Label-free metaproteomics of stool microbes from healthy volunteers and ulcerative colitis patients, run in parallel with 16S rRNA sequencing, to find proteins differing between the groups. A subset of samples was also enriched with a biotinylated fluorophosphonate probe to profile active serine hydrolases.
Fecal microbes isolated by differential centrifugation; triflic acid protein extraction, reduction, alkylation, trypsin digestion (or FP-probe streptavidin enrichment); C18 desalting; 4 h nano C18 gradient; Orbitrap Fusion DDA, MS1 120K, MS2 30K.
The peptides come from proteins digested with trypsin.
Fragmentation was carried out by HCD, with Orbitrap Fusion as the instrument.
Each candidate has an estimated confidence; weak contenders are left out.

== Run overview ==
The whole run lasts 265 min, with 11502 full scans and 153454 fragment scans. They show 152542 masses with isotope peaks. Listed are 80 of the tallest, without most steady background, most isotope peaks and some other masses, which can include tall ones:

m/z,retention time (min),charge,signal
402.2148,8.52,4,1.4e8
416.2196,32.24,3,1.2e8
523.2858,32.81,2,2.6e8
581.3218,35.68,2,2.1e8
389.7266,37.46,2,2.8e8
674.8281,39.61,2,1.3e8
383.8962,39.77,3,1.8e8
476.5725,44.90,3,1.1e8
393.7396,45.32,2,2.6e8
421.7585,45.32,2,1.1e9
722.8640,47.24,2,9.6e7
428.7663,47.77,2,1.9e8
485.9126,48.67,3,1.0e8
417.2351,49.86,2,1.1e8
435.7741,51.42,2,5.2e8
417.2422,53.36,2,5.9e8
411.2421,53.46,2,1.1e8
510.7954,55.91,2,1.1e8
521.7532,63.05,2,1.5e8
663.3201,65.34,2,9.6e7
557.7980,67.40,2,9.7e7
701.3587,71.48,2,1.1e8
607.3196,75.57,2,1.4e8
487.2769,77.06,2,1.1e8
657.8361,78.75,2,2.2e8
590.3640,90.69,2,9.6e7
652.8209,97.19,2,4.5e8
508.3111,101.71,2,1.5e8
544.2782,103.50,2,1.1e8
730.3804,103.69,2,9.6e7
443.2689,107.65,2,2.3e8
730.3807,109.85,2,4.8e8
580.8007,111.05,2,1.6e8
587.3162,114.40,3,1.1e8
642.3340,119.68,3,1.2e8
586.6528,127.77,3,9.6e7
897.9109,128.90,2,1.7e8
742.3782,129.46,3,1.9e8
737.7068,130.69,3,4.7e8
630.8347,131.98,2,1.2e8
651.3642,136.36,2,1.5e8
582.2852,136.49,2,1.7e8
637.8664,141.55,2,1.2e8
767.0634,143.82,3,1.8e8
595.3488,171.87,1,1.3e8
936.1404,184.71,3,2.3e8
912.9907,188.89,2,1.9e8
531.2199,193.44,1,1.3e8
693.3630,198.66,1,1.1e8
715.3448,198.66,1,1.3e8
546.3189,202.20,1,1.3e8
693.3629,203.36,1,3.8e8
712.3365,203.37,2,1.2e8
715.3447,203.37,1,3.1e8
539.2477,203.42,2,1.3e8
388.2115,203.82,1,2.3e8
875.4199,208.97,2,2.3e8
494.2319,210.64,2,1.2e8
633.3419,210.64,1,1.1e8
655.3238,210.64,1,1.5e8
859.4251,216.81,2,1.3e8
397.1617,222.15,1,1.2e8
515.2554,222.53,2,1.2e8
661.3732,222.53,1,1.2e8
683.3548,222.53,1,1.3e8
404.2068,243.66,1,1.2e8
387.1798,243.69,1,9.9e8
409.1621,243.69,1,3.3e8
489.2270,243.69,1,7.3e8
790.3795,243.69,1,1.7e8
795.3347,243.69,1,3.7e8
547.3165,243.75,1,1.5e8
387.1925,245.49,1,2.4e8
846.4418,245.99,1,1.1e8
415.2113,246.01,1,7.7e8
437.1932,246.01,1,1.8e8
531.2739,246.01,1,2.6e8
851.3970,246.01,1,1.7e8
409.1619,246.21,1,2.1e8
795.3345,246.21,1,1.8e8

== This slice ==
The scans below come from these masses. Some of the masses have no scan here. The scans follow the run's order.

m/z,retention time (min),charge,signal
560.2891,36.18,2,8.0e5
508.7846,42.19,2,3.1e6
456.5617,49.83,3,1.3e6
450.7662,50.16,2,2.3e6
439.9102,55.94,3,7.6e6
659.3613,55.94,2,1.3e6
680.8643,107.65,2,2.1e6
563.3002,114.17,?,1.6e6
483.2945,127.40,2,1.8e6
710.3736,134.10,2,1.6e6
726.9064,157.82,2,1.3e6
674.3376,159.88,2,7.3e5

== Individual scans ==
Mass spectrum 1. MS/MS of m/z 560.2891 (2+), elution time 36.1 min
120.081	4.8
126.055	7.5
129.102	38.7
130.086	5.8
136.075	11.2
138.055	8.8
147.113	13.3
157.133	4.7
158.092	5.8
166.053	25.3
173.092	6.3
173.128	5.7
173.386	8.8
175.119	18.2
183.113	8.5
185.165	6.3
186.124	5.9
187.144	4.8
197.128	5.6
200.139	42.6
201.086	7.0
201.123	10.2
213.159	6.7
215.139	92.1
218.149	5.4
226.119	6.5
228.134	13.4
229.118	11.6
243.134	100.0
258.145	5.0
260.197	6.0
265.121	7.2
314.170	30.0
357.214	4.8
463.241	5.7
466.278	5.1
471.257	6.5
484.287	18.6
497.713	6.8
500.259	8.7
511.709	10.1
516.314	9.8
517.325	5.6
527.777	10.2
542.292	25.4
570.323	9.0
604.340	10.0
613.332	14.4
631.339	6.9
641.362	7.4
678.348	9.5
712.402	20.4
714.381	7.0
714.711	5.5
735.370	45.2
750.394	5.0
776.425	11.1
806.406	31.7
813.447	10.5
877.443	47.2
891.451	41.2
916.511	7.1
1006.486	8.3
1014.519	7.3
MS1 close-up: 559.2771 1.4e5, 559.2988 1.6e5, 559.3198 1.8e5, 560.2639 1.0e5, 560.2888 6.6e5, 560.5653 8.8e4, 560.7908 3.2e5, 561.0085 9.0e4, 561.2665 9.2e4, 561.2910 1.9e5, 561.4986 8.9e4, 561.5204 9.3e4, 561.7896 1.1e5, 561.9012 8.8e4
Candidate peptides:
1) IEAAGGKVEVM(ox)	confident, 99%
Annotation:
| m/z | ion |
|---|---|
| 166.053 | y1 +M(ox) |
| 265.121 | y2 +V |
| 678.348 | y6 |
| 735.370 | y7 +G |
| 806.406 | y8 +A |
| 877.443 | y9 +A |
| 1006.486 | y10 +E |
| 243.134 | b2 +IE |
| 314.170 | b3 +A |
| 201.123 | y2-CH4SO |
| 813.447 | y9-CH4SO |
| 215.139 | a2 |
| 173.092 | int. EA-CO |
| 186.124 | int. GK |
| 201.086 | int. EA |
| 229.118 | int. VE |
| 357.214 | int. KVE |

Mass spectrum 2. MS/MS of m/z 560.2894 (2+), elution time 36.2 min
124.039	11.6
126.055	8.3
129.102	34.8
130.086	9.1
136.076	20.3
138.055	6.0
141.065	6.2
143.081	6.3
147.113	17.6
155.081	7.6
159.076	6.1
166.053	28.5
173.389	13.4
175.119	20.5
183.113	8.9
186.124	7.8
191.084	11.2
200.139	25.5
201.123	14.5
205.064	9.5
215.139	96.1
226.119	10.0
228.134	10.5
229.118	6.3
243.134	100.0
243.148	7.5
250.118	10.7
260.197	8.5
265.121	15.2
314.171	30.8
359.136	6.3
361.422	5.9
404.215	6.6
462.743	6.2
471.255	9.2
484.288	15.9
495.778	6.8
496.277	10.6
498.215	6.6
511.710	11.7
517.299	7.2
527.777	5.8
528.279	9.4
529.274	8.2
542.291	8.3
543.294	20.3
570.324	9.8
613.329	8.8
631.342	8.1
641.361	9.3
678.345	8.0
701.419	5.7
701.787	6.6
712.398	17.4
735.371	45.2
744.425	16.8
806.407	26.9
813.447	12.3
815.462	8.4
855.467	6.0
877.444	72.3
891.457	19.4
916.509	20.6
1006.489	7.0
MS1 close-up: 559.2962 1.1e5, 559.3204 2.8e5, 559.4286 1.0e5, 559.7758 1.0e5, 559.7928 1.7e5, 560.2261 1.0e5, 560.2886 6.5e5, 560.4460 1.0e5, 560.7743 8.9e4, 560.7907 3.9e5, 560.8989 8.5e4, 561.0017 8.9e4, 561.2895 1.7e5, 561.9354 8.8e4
The same precursor as scan 1 and at about the same time. The peaks in common include that scan's b3, y1, y2, y6, y7, y8, y9 and y10.
Candidate peptides:
1) IEAAGGKVEVM(ox)	confident, 99%
Annotation:
| m/z | ion |
|---|---|
| 166.053 | y1 +M(ox) |
| 265.121 | y2 +V |
| 678.345 | y6 |
| 735.371 | y7 +G |
| 806.407 | y8 +A |
| 877.444 | y9 +A |
| 1006.489 | y10 +E |
| 243.134 | b2 +IE |
| 314.171 | b3 +A |
| 201.123 | y2-CH4SO |
| 813.447 | y9-CH4SO |
| 215.139 | a2 |
| 143.081 | int. AA |
| 186.124 | int. GK |
| 229.118 | int. VE |

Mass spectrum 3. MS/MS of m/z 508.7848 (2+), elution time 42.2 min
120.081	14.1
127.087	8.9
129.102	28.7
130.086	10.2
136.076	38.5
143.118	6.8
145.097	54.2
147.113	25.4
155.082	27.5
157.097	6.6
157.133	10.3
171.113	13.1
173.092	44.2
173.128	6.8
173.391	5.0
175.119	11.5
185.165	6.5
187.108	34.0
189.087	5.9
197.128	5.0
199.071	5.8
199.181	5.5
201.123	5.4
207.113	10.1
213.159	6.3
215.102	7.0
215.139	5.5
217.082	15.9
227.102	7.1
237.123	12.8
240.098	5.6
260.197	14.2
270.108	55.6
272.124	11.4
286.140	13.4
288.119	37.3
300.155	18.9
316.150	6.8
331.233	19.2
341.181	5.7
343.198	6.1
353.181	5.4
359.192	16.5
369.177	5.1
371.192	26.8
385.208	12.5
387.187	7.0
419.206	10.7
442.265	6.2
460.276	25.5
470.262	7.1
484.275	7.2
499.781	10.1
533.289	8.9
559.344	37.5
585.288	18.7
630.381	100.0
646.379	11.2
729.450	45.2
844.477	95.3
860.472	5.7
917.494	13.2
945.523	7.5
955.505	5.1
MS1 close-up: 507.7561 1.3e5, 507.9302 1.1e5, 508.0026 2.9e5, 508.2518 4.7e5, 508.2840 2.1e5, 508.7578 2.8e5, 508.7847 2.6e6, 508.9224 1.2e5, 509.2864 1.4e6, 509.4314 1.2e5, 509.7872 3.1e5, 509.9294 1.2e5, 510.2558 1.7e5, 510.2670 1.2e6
Candidate peptides:
1) ESAAVDLALK	fairly confident, 90%
Annotation:
| m/z | ion |
|---|---|
| 147.113 | y1 +K |
| 260.197 | y2 +L |
| 331.233 | y3 +A |
| 559.344 | y5 +DL |
| 729.450 | y7 +AV |
| 217.082 | b2 +ES |
| 288.119 | b3 +A |
| 129.102 | y1-H2O |
| 130.086 | y1-NH3 |
| 199.071 | b2-H2O |
| 270.108 | b3-H2O |
| 189.087 | a2 |
| 499.781 | parent-H2O²⁺ |
| 286.140 | int. AVD |
| 300.155 | int. DLA |

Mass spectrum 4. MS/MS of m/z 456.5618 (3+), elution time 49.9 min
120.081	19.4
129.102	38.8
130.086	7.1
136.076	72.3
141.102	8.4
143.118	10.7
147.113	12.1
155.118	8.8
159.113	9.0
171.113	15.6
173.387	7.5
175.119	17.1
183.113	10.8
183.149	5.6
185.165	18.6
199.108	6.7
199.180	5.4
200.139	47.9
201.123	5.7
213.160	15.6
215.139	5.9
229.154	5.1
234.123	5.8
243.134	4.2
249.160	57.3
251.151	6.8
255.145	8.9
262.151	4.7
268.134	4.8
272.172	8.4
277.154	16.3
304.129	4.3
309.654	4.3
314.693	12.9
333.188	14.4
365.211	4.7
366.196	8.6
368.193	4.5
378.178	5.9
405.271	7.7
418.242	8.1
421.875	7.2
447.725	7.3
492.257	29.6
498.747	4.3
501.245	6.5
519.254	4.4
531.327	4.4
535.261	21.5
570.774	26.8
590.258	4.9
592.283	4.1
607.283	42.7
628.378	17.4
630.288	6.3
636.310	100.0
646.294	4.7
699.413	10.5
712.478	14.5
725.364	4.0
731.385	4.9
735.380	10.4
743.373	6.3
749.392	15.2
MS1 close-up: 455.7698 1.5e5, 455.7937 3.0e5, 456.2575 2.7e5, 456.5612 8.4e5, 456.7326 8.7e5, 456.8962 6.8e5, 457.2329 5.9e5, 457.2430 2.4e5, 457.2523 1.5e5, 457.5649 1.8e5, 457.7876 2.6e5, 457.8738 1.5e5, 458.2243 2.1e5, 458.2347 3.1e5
Candidate peptides:
1) NIGSNFKN(deam)GYPR	confident, 99%
Annotation:
| m/z | ion |
|---|---|
| 175.119 | y1 +R |
| 272.172 | y2 +P |
| 492.257 | y4 +GY |
| 607.283 | y5 +N(deam) |
| 735.380 | y6 +K |
| 368.193 | y6²⁺ |
| 498.747 | y8²⁺ +NF |
| 570.774 | y10²⁺ +GS |
| 255.145 | y2-NH3 |
| 590.258 | y5-NH3 |
| 200.139 | a2 |
| 120.081 | F immonium |
| 136.076 | Y immonium |

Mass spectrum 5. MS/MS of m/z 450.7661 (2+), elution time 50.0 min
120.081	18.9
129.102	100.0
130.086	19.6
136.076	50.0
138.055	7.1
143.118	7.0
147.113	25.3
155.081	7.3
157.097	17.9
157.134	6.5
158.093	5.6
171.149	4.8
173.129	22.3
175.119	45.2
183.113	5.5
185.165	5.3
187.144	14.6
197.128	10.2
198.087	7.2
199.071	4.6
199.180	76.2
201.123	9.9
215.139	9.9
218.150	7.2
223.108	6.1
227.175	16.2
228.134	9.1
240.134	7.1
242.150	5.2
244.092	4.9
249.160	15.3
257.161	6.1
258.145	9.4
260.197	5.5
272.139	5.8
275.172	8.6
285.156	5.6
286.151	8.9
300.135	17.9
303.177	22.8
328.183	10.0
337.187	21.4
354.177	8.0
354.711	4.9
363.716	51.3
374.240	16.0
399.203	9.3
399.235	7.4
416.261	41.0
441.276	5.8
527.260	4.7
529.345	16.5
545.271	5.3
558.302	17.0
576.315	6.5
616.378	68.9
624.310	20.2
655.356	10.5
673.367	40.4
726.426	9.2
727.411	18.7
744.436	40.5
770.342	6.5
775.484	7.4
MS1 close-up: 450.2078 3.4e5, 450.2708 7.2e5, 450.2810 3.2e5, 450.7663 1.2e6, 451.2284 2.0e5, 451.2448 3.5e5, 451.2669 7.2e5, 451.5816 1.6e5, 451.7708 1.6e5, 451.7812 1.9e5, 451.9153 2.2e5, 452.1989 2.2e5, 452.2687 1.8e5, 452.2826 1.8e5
Candidate peptides:
1) GVQSILQR	fairly confident, 95%
Annotation:
| m/z | ion |
|---|---|
| 175.119 | y1 +R |
| 303.177 | y2 +Q |
| 416.261 | y3 +L |
| 529.345 | y4 +I |
| 616.378 | y5 +S |
| 744.436 | y6 +Q |
| 157.097 | b2 +GV |
| 285.156 | b3 +Q |
| 158.093 | y1-NH3 |
| 286.151 | y2-NH3 |
| 399.235 | y3-NH3 |
| 727.411 | y6-NH3 |
| 363.716 | y6-H2O²⁺ |
| 354.177 | b4-H2O |
| 129.102 | a2 |
| 257.161 | a3 |
| 173.129 | int. SI-CO |
| 183.113 | int. SI-H2O |
| 199.180 | int. IL-CO |
| 201.123 | int. SI |
| 227.175 | int. IL |
| 228.134 | int. VQ |
| 242.150 | int. LQ |

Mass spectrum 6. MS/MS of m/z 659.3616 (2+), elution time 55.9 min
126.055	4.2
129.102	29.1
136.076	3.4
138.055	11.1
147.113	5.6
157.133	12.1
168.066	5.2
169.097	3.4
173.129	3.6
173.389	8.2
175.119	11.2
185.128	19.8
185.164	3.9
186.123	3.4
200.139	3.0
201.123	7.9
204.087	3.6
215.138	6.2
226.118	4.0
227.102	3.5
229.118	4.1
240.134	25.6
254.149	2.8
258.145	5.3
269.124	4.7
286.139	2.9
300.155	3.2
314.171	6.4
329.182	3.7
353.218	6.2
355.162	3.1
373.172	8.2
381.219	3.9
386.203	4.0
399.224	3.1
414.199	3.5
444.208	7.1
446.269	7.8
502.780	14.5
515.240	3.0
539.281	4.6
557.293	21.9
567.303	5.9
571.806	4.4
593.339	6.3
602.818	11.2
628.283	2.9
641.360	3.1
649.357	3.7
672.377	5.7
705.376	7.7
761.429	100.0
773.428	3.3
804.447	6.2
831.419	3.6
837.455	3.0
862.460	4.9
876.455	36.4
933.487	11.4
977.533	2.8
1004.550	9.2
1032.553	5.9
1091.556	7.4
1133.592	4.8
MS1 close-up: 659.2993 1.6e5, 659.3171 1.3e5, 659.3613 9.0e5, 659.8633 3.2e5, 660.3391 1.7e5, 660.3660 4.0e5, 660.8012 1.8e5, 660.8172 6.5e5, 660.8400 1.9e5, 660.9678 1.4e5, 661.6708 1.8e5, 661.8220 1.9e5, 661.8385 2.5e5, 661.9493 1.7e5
Candidate peptides:
1) LAEKDPAFASIR	confident, 99%
Annotation:
| m/z | ion |
|---|---|
| 175.119 | y1 +R |
| 446.269 | y4 +ASI |
| 593.339 | y5 +F |
| 761.429 | y7 +PA |
| 381.219 | y7²⁺ |
| 876.455 | y8 +D |
| 1004.550 | y9 +K |
| 502.780 | y9²⁺ |
| 1133.592 | y10 +E |
| 567.303 | y10²⁺ |
| 602.818 | y11²⁺ +A |
| 185.128 | b2 +LA |
| 314.171 | b3 +E |
| 557.293 | b5 +KD |
| 539.281 | b5-H2O |
| 157.133 | a2 |
| 169.097 | int. PA |
| 173.129 | int. SI-CO |
| 201.123 | int. SI |
| 240.134 | int. EK-H2O |
| 258.145 | int. EK |
| 329.182 | int. AEK |
| 355.162 | int. EKD-H2O |
| 373.172 | int. EKD |
| 444.208 | int. AEKD |
Likely also present: VEGGGFTGQAGAIR/2 at m/z 660.34, with b2 229.118, b3 286.139, y7 672.377, y8 773.428, y12 1091.556

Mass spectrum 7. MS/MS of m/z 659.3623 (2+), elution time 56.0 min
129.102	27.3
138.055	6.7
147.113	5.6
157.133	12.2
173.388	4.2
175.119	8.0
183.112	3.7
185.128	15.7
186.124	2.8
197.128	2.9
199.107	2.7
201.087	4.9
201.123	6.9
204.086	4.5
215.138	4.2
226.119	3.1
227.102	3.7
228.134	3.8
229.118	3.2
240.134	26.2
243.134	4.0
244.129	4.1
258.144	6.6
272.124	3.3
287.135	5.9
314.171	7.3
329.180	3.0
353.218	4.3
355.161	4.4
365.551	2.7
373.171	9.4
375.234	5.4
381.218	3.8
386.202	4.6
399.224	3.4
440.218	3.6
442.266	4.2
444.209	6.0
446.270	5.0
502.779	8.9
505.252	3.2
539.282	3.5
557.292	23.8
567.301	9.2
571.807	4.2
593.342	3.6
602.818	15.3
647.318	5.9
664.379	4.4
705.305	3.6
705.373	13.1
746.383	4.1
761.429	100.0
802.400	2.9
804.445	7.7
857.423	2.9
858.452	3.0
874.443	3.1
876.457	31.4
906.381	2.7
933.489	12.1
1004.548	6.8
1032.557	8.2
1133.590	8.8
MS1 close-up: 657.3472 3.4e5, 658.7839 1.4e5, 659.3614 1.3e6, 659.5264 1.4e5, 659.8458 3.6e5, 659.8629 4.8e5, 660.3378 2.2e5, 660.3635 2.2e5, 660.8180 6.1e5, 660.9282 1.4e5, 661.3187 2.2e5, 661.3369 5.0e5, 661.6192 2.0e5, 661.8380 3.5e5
The same precursor as scan 6 and at about the same time. The peaks in common include that scan's y7, y7²⁺, y8, y9, y9²⁺, y10, y10²⁺ and y11²⁺.
Candidate peptides:
1) LAEKDPAFASIR	confident, 99%
Annotation:
| m/z | ion |
|---|---|
| 175.119 | y1 +R |
| 375.234 | y3 +SI |
| 446.270 | y4 +A |
| 593.342 | y5 +F |
| 664.379 | y6 +A |
| 761.429 | y7 +P |
| 381.218 | y7²⁺ |
| 876.457 | y8 +D |
| 1004.548 | y9 +K |
| 502.779 | y9²⁺ |
| 1133.590 | y10 +E |
| 567.301 | y10²⁺ |
| 602.818 | y11²⁺ +A |
| 185.128 | b2 +LA |
| 314.171 | b3 +E |
| 442.266 | b4 +K |
| 557.292 | b5 +D |
| 858.452 | y8-H2O |
| 539.282 | b5-H2O |
| 157.133 | a2 |
| 183.112 | int. SI-H2O |
| 201.087 | int. AE |
| 201.123 | int. SI |
| 240.134 | int. EK-H2O |
| 244.129 | int. KD |
| 258.144 | int. EK |
| 329.180 | int. AEK |
| 355.161 | int. EKD-H2O |
| 373.171 | int. EKD |
| 444.209 | int. AEKD |

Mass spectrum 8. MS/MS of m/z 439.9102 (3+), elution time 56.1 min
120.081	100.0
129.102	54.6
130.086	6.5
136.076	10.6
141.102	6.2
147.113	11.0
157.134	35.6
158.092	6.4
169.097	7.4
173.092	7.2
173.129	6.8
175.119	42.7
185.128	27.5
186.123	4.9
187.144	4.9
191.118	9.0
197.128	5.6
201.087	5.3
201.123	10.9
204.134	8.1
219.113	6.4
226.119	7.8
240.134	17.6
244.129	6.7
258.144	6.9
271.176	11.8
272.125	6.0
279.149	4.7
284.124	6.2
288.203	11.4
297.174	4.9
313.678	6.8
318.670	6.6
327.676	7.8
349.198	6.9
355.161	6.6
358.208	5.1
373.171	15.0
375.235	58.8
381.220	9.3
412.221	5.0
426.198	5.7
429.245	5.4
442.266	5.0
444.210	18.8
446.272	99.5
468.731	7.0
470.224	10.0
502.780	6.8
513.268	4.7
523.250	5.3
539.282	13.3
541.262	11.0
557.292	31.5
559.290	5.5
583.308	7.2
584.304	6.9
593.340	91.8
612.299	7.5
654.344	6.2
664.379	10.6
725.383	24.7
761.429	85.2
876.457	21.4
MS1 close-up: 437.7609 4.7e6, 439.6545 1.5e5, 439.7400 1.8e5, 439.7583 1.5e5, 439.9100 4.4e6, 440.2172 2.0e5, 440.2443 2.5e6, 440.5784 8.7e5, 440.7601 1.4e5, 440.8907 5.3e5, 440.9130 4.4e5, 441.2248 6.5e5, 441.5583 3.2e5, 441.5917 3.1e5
The same neutral mass as scan 6, at another charge and at about the same time. Shared peaks include that scan's b5, y1, y4, y5, y7, y7²⁺, y8 and y9²⁺.
Candidate peptides:
1) LAEKDPAFASIR	confident, 99%
Annotation:
| m/z | ion |
|---|---|
| 175.119 | y1 +R |
| 288.203 | y2 +I |
| 375.235 | y3 +S |
| 446.272 | y4 +A |
| 593.340 | y5 +F |
| 297.174 | y5²⁺ |
| 664.379 | y6 +A |
| 761.429 | y7 +P |
| 381.220 | y7²⁺ |
| 876.457 | y8 +D |
| 502.780 | y9²⁺ +K |
| 185.128 | b2 +LA |
| 442.266 | b4 +EK |
| 557.292 | b5 +D |
| 279.149 | b5²⁺ |
| 654.344 | b6 +P |
| 327.676 | b6²⁺ |
| 725.383 | b7 +A |
| 158.092 | y1-NH3 |
| 271.176 | y2-NH3 |
| 358.208 | y3-NH3 |
| 429.245 | y4-NH3 |
| 539.282 | b5-H2O |
| 318.670 | b6-H2O²⁺ |
| 157.134 | a2 |
| 141.102 | int. PA-CO |
| 169.097 | int. PA |
| 173.092 | int. AE-CO |
| 173.129 | int. SI-CO |
| 191.118 | int. AF-CO |
| 201.087 | int. AE |
| 201.123 | int. SI |
| 219.113 | int. AF |
| 240.134 | int. EK-H2O |
| 244.129 | int. KD |
| 258.144 | int. EK |
| 284.124 | int. DPA |
| 355.161 | int. EKD-H2O |
| 373.171 | int. EKD |
| 412.221 | int. KDPA |
| 444.210 | int. AEKD |
| 470.224 | int. EKDP |
| 120.081 | F immonium |

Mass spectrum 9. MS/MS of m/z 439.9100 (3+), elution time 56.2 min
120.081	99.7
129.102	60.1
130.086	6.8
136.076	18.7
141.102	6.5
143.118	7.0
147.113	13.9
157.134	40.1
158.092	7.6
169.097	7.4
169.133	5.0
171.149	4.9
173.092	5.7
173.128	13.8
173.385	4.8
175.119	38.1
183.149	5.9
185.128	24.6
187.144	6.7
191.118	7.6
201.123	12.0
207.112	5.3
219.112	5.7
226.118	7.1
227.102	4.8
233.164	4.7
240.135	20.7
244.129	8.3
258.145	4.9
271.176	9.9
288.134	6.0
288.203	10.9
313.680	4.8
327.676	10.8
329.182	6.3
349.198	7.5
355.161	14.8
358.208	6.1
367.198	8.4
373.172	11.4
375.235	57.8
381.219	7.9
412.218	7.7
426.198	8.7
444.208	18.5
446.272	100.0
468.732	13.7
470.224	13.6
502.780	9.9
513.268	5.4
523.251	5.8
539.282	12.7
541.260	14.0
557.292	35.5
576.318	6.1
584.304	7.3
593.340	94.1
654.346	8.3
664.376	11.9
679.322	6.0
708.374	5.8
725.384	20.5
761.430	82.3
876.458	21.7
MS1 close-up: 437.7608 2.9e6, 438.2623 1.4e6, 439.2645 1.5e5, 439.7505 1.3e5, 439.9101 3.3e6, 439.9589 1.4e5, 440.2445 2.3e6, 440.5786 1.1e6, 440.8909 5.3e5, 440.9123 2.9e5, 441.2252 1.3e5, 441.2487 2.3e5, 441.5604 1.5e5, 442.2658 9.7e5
Same neutral mass as scan 6, at another charge and at about the same time. The peaks in common include that scan's b5, y1, y4, y5, y7, y7²⁺, y8 and y9²⁺.
Candidate peptides:
1) LAEKDPAFASIR	confident, 99%
Annotation:
| m/z | ion |
|---|---|
| 175.119 | y1 +R |
| 288.203 | y2 +I |
| 375.235 | y3 +S |
| 446.272 | y4 +A |
| 593.340 | y5 +F |
| 664.376 | y6 +A |
| 761.430 | y7 +P |
| 381.219 | y7²⁺ |
| 876.458 | y8 +D |
| 502.780 | y9²⁺ +K |
| 185.128 | b2 +LA |
| 557.292 | b5 +EKD |
| 654.346 | b6 +P |
| 327.676 | b6²⁺ |
| 725.384 | b7 +A |
| 158.092 | y1-NH3 |
| 271.176 | y2-NH3 |
| 358.208 | y3-NH3 |
| 576.318 | y5-NH3 |
| 539.282 | b5-H2O |
| 157.134 | a2 |
| 141.102 | int. PA-CO |
| 169.097 | int. PA |
| 173.128 | int. SI-CO |
| 191.118 | int. AF-CO |
| 201.123 | int. SI |
| 219.112 | int. AF |
| 240.135 | int. EK-H2O |
| 244.129 | int. KD |
| 258.145 | int. EK |
| 329.182 | int. AEK |
| 355.161 | int. EKD-H2O |
| 373.172 | int. EKD |
| 412.218 | int. KDPA |
| 444.208 | int. AEKD |
| 470.224 | int. EKDP |
| 120.081 | F immonium |

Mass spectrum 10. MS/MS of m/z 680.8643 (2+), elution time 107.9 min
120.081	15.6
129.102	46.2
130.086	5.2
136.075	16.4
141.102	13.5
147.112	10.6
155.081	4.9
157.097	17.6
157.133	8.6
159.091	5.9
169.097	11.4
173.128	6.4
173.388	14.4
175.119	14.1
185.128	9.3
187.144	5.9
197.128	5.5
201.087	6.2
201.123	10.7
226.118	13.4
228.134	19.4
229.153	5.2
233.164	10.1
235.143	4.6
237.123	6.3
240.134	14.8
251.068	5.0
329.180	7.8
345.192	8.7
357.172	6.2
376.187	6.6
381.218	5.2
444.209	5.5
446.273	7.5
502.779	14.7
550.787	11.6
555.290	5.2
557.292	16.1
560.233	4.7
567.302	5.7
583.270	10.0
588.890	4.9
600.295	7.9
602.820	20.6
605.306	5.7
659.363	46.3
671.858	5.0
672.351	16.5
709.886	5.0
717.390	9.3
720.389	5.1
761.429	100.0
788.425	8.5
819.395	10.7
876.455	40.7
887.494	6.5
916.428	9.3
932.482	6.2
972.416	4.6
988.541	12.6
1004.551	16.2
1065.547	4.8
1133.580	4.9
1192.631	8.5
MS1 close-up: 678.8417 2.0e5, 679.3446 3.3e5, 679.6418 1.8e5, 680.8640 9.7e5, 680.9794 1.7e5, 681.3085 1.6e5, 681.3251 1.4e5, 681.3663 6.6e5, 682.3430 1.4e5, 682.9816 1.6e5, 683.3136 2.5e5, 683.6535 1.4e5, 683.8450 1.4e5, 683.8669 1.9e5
Relative to scan 7, the neutral mass is about 43.00 Da heavier. The peaks in common include that scan's y4, y7, y7²⁺, y8, y9, y9²⁺, y10²⁺ and y11²⁺. Shifted by that mass: scan 7's b2 to 228.134, b3 to 357.172, b5 to 600.295.
Candidate peptides:
1) (carb)-LAEKDPAFASIR	fairly confident, 85%
2) none of these	doubtful, 15%
Annotation:
| m/z | ion |
|---|---|
| 175.119 | y1 +R |
| 446.273 | y4 +ASI |
| 761.429 | y7 +PAF |
| 381.218 | y7²⁺ |
| 876.455 | y8 +D |
| 1004.551 | y9 +K |
| 502.779 | y9²⁺ |
| 567.302 | y10²⁺ +E |
| 602.820 | y11²⁺ +A |
| 157.097 | b1 +(carb)-L |
| 228.134 | b2 +A |
| 357.172 | b3 +E |
| 600.295 | b5 +KD |
| 583.270 | b5-NH3 |
| 376.187 | b7-NH3²⁺ |
| 129.102 | a1 |
| 329.180 | a3 |
| 671.858 | parent-H2O²⁺ |
| 672.351 | parent-NH3²⁺ |
| 141.102 | int. PA-CO |
| 169.097 | int. PA |
| 173.128 | int. SI-CO |
| 201.087 | int. AE |
| 201.123 | int. SI |
| 444.209 | int. AEKD |
| 120.081 | F immonium |

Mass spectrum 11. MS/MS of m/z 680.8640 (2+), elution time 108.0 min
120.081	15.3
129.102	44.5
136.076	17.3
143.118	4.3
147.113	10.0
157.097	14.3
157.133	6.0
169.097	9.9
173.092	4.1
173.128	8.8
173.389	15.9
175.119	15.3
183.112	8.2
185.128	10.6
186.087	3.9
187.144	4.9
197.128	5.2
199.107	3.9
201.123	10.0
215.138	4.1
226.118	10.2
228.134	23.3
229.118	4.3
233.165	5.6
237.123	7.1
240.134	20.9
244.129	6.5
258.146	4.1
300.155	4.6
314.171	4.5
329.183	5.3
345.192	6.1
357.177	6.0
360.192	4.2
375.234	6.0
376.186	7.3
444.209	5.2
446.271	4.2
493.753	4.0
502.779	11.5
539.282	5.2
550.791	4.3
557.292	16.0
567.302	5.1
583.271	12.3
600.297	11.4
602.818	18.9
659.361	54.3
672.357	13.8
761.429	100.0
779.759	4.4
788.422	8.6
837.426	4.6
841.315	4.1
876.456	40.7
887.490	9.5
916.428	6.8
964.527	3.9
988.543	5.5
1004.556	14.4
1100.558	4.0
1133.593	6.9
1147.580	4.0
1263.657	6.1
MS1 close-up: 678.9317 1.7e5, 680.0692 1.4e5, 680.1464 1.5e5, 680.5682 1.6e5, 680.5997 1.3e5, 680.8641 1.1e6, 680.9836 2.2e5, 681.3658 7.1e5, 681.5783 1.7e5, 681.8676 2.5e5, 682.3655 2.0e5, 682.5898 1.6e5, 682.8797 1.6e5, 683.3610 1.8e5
Same precursor as scan 10 and at about the same time. Shared peaks include that scan's y1, y4, y7, y8, y9, y9²⁺, y10²⁺ and y11²⁺.
Candidate peptides:
1) (carb)-LAEKDPAFASIR	fairly confident, 85%
2) none of these	doubtful, 15%
Annotation:
| m/z | ion |
|---|---|
| 175.119 | y1 +R |
| 375.234 | y3 +SI |
| 446.271 | y4 +A |
| 761.429 | y7 +PAF |
| 876.456 | y8 +D |
| 1004.556 | y9 +K |
| 502.779 | y9²⁺ |
| 1133.593 | y10 +E |
| 567.302 | y10²⁺ |
| 602.818 | y11²⁺ +A |
| 157.097 | b1 +(carb)-L |
| 228.134 | b2 +A |
| 357.177 | b3 +E |
| 600.297 | b5 +KD |
| 493.753 | b9²⁺ |
| 583.271 | b5-NH3 |
| 376.186 | b7-NH3²⁺ |
| 129.102 | a1 |
| 329.183 | a3 |
| 672.357 | parent-NH3²⁺ |
| 169.097 | int. PA |
| 173.128 | int. SI-CO |
| 183.112 | int. SI-H2O |
| 201.123 | int. SI |
| 240.134 | int. EK-H2O |
| 244.129 | int. KD |
| 258.146 | int. EK |
| 444.209 | int. AEKD |
| 120.081 | F immonium |

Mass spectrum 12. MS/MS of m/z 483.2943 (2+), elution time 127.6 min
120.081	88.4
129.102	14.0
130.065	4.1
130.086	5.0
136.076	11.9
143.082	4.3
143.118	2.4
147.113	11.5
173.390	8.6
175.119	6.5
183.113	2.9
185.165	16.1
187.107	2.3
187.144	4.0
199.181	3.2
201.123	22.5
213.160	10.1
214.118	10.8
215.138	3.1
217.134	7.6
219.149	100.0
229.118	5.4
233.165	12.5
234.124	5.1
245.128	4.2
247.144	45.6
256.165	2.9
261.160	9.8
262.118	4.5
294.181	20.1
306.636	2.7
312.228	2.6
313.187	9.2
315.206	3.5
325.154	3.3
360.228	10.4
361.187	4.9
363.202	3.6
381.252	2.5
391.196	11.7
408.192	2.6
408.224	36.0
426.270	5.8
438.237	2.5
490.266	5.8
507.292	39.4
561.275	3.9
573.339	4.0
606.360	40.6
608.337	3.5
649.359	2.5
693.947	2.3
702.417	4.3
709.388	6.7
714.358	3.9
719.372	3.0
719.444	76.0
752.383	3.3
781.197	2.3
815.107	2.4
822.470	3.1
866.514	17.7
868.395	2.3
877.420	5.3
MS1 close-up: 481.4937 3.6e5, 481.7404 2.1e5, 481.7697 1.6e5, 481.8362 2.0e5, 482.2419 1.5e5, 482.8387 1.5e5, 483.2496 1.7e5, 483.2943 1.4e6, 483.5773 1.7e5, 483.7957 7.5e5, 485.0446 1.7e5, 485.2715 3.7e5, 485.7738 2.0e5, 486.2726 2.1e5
Candidate peptides:
1) VFLVVNFK	confident, 99%
Annotation:
| m/z | ion |
|---|---|
| 147.113 | y1 +K |
| 294.181 | y2 +F |
| 408.224 | y3 +N |
| 507.292 | y4 +V |
| 606.360 | y5 +V |
| 719.444 | y6 +L |
| 866.514 | y7 +F |
| 247.144 | b2 +VF |
| 360.228 | b3 +L |
| 129.102 | y1-H2O |
| 130.086 | y1-NH3 |
| 391.196 | y3-NH3 |
| 490.266 | y4-NH3 |
| 702.417 | y6-NH3 |
| 219.149 | a2 |
| 185.165 | int. LV-CO |
| 213.160 | int. LV |
| 214.118 | int. VN |
| 233.165 | int. FL-CO |
| 234.124 | int. NF-CO |
| 261.160 | int. FL |
| 262.118 | int. NF |
| 312.228 | int. LVV |
| 313.187 | int. VVN |
| 361.187 | int. VNF |
| 426.270 | int. LVVN |
| 120.081 | F immonium |

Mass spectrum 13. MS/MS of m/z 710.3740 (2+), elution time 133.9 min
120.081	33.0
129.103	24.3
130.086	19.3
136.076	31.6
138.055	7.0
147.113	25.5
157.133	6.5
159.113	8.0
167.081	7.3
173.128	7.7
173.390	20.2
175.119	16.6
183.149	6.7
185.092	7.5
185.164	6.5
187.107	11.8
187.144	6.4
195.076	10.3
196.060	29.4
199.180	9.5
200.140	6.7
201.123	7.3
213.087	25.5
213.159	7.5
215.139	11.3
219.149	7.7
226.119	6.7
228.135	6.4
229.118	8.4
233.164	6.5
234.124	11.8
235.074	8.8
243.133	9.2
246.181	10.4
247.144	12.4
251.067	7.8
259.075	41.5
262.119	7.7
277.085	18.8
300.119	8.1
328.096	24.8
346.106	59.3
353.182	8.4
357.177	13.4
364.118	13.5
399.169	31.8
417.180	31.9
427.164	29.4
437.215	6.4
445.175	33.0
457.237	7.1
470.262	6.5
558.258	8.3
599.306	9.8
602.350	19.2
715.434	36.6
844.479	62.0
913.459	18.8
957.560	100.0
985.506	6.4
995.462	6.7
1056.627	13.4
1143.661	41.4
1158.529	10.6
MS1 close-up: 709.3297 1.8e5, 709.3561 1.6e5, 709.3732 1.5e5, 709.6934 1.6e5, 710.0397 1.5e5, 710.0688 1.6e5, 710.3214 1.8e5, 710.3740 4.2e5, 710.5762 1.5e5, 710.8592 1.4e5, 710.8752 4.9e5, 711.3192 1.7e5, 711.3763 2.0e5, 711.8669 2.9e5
Candidate peptides: not identified

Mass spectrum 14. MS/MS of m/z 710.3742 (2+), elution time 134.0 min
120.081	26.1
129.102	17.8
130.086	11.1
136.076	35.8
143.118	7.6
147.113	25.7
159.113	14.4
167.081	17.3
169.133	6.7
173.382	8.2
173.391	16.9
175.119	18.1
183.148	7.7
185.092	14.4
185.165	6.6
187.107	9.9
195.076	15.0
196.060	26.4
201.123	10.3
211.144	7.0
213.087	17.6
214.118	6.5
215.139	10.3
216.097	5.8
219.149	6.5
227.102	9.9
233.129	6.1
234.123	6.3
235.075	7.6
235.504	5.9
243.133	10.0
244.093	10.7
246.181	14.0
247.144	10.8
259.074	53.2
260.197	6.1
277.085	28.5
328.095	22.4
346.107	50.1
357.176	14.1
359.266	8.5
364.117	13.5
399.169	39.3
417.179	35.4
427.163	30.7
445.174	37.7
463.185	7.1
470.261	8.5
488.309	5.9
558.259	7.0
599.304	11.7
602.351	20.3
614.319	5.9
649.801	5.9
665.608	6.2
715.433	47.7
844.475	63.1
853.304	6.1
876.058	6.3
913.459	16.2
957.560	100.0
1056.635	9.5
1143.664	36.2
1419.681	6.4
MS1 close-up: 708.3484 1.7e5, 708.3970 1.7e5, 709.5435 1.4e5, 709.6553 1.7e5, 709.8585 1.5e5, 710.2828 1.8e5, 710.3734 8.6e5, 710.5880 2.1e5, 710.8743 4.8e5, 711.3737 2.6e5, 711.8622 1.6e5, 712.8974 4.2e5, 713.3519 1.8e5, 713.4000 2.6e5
Candidate peptides: none found

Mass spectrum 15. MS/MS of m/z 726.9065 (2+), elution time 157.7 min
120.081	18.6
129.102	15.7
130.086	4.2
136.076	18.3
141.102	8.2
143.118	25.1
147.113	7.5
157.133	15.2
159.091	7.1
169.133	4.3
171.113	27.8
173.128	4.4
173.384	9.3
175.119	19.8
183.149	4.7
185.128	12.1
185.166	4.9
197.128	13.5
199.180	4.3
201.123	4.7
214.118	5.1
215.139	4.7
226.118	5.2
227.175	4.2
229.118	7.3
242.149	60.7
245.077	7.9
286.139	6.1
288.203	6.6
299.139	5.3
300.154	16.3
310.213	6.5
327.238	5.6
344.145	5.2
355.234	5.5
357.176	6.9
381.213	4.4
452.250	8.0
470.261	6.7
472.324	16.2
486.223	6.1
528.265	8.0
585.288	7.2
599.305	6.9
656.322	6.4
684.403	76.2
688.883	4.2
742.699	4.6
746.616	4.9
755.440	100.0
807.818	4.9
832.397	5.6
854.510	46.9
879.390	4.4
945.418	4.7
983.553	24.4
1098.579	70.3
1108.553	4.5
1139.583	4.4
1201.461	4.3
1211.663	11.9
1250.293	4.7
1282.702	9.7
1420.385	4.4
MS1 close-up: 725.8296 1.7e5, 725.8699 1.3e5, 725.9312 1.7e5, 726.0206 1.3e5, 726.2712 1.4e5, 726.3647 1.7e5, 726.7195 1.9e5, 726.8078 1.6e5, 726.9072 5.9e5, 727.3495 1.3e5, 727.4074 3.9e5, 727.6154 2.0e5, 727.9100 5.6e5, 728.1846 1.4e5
Candidate peptides:
1) GLALDEVAPDALLR	confident, 99%
Annotation:
| m/z | ion |
|---|---|
| 175.119 | y1 +R |
| 288.203 | y2 +L |
| 472.324 | y4 +AL |
| 684.403 | y6 +PD |
| 755.440 | y7 +A |
| 854.510 | y8 +V |
| 983.553 | y9 +E |
| 1098.579 | y10 +D |
| 1211.663 | y11 +L |
| 1282.702 | y12 +A |
| 171.113 | b2 +GL |
| 242.149 | b3 +A |
| 355.234 | b4 +L |
| 470.261 | b5 +D |
| 599.305 | b6 +E |
| 452.250 | b5-H2O |
| 143.118 | a2 |
| 327.238 | a4 |
| 157.133 | int. LA-CO |
| 185.128 | int. LA |
| 199.180 | int. LL-CO |
| 201.123 | int. LD-CO |
| 227.175 | int. LL |
| 229.118 | int. LD |
| 245.077 | int. DE |
| 300.154 | int. ALD |
| 344.145 | int. DEV |

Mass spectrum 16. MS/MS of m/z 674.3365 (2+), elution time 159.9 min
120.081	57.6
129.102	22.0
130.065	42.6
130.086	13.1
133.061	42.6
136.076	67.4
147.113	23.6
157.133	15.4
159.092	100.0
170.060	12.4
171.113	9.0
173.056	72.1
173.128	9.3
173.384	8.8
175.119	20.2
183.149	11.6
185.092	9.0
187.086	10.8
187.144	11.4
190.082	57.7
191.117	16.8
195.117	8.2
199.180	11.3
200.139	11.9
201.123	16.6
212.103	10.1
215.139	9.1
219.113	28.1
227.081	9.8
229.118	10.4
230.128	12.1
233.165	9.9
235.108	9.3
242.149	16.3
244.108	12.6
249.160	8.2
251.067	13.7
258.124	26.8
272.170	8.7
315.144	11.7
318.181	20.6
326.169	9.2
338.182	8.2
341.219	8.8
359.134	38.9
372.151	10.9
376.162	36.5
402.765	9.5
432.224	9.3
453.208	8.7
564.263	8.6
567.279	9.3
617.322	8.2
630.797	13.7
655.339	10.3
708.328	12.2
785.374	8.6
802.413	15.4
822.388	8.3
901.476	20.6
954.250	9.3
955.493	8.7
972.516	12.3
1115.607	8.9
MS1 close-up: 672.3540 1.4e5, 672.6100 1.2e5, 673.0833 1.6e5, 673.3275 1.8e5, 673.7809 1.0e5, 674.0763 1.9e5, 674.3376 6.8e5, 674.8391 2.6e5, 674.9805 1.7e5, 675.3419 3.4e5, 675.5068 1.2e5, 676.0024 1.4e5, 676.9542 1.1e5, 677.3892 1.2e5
Candidate peptides:
1) FAVLQENVAWGN	confident, 99%
Annotation:
| m/z | ion |
|---|---|
| 133.061 | y1 +N |
| 190.082 | y2 +G |
| 376.162 | y3 +W |
| 219.113 | b2 +FA |
| 318.181 | b3 +V |
| 802.413 | b7 |
| 901.476 | b8 +V |
| 972.516 | b9 +A |
| 173.056 | y2-NH3 |
| 359.134 | y3-NH3 |
| 955.493 | b9-NH3 |
| 191.117 | a2 |
| 171.113 | int. AV |
| 230.128 | int. AW-CO |
| 242.149 | int. LQ |
| 244.108 | int. WG |
| 258.124 | int. AW |
| 315.144 | int. AWG |
| 341.219 | int. VLQ |
| 372.151 | int. QEN |
| 120.081 | F immonium |
| 159.092 | W immonium |

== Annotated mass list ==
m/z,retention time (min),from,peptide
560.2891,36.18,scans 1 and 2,IEAAGGKVEVM(ox)
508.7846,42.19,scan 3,ESAAVDLALK
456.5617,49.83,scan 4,NIGSNFKN(deam)GYPR
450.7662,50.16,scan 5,GVQSILQR
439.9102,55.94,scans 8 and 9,LAEKDPAFASIR
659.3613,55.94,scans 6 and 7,LAEKDPAFASIR
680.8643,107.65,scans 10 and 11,(carb)-LAEKDPAFASIR
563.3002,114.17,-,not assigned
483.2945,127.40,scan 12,VFLVVNFK
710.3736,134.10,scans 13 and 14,not assigned
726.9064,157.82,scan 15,GLALDEVAPDALLR
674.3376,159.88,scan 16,FAVLQENVAWGN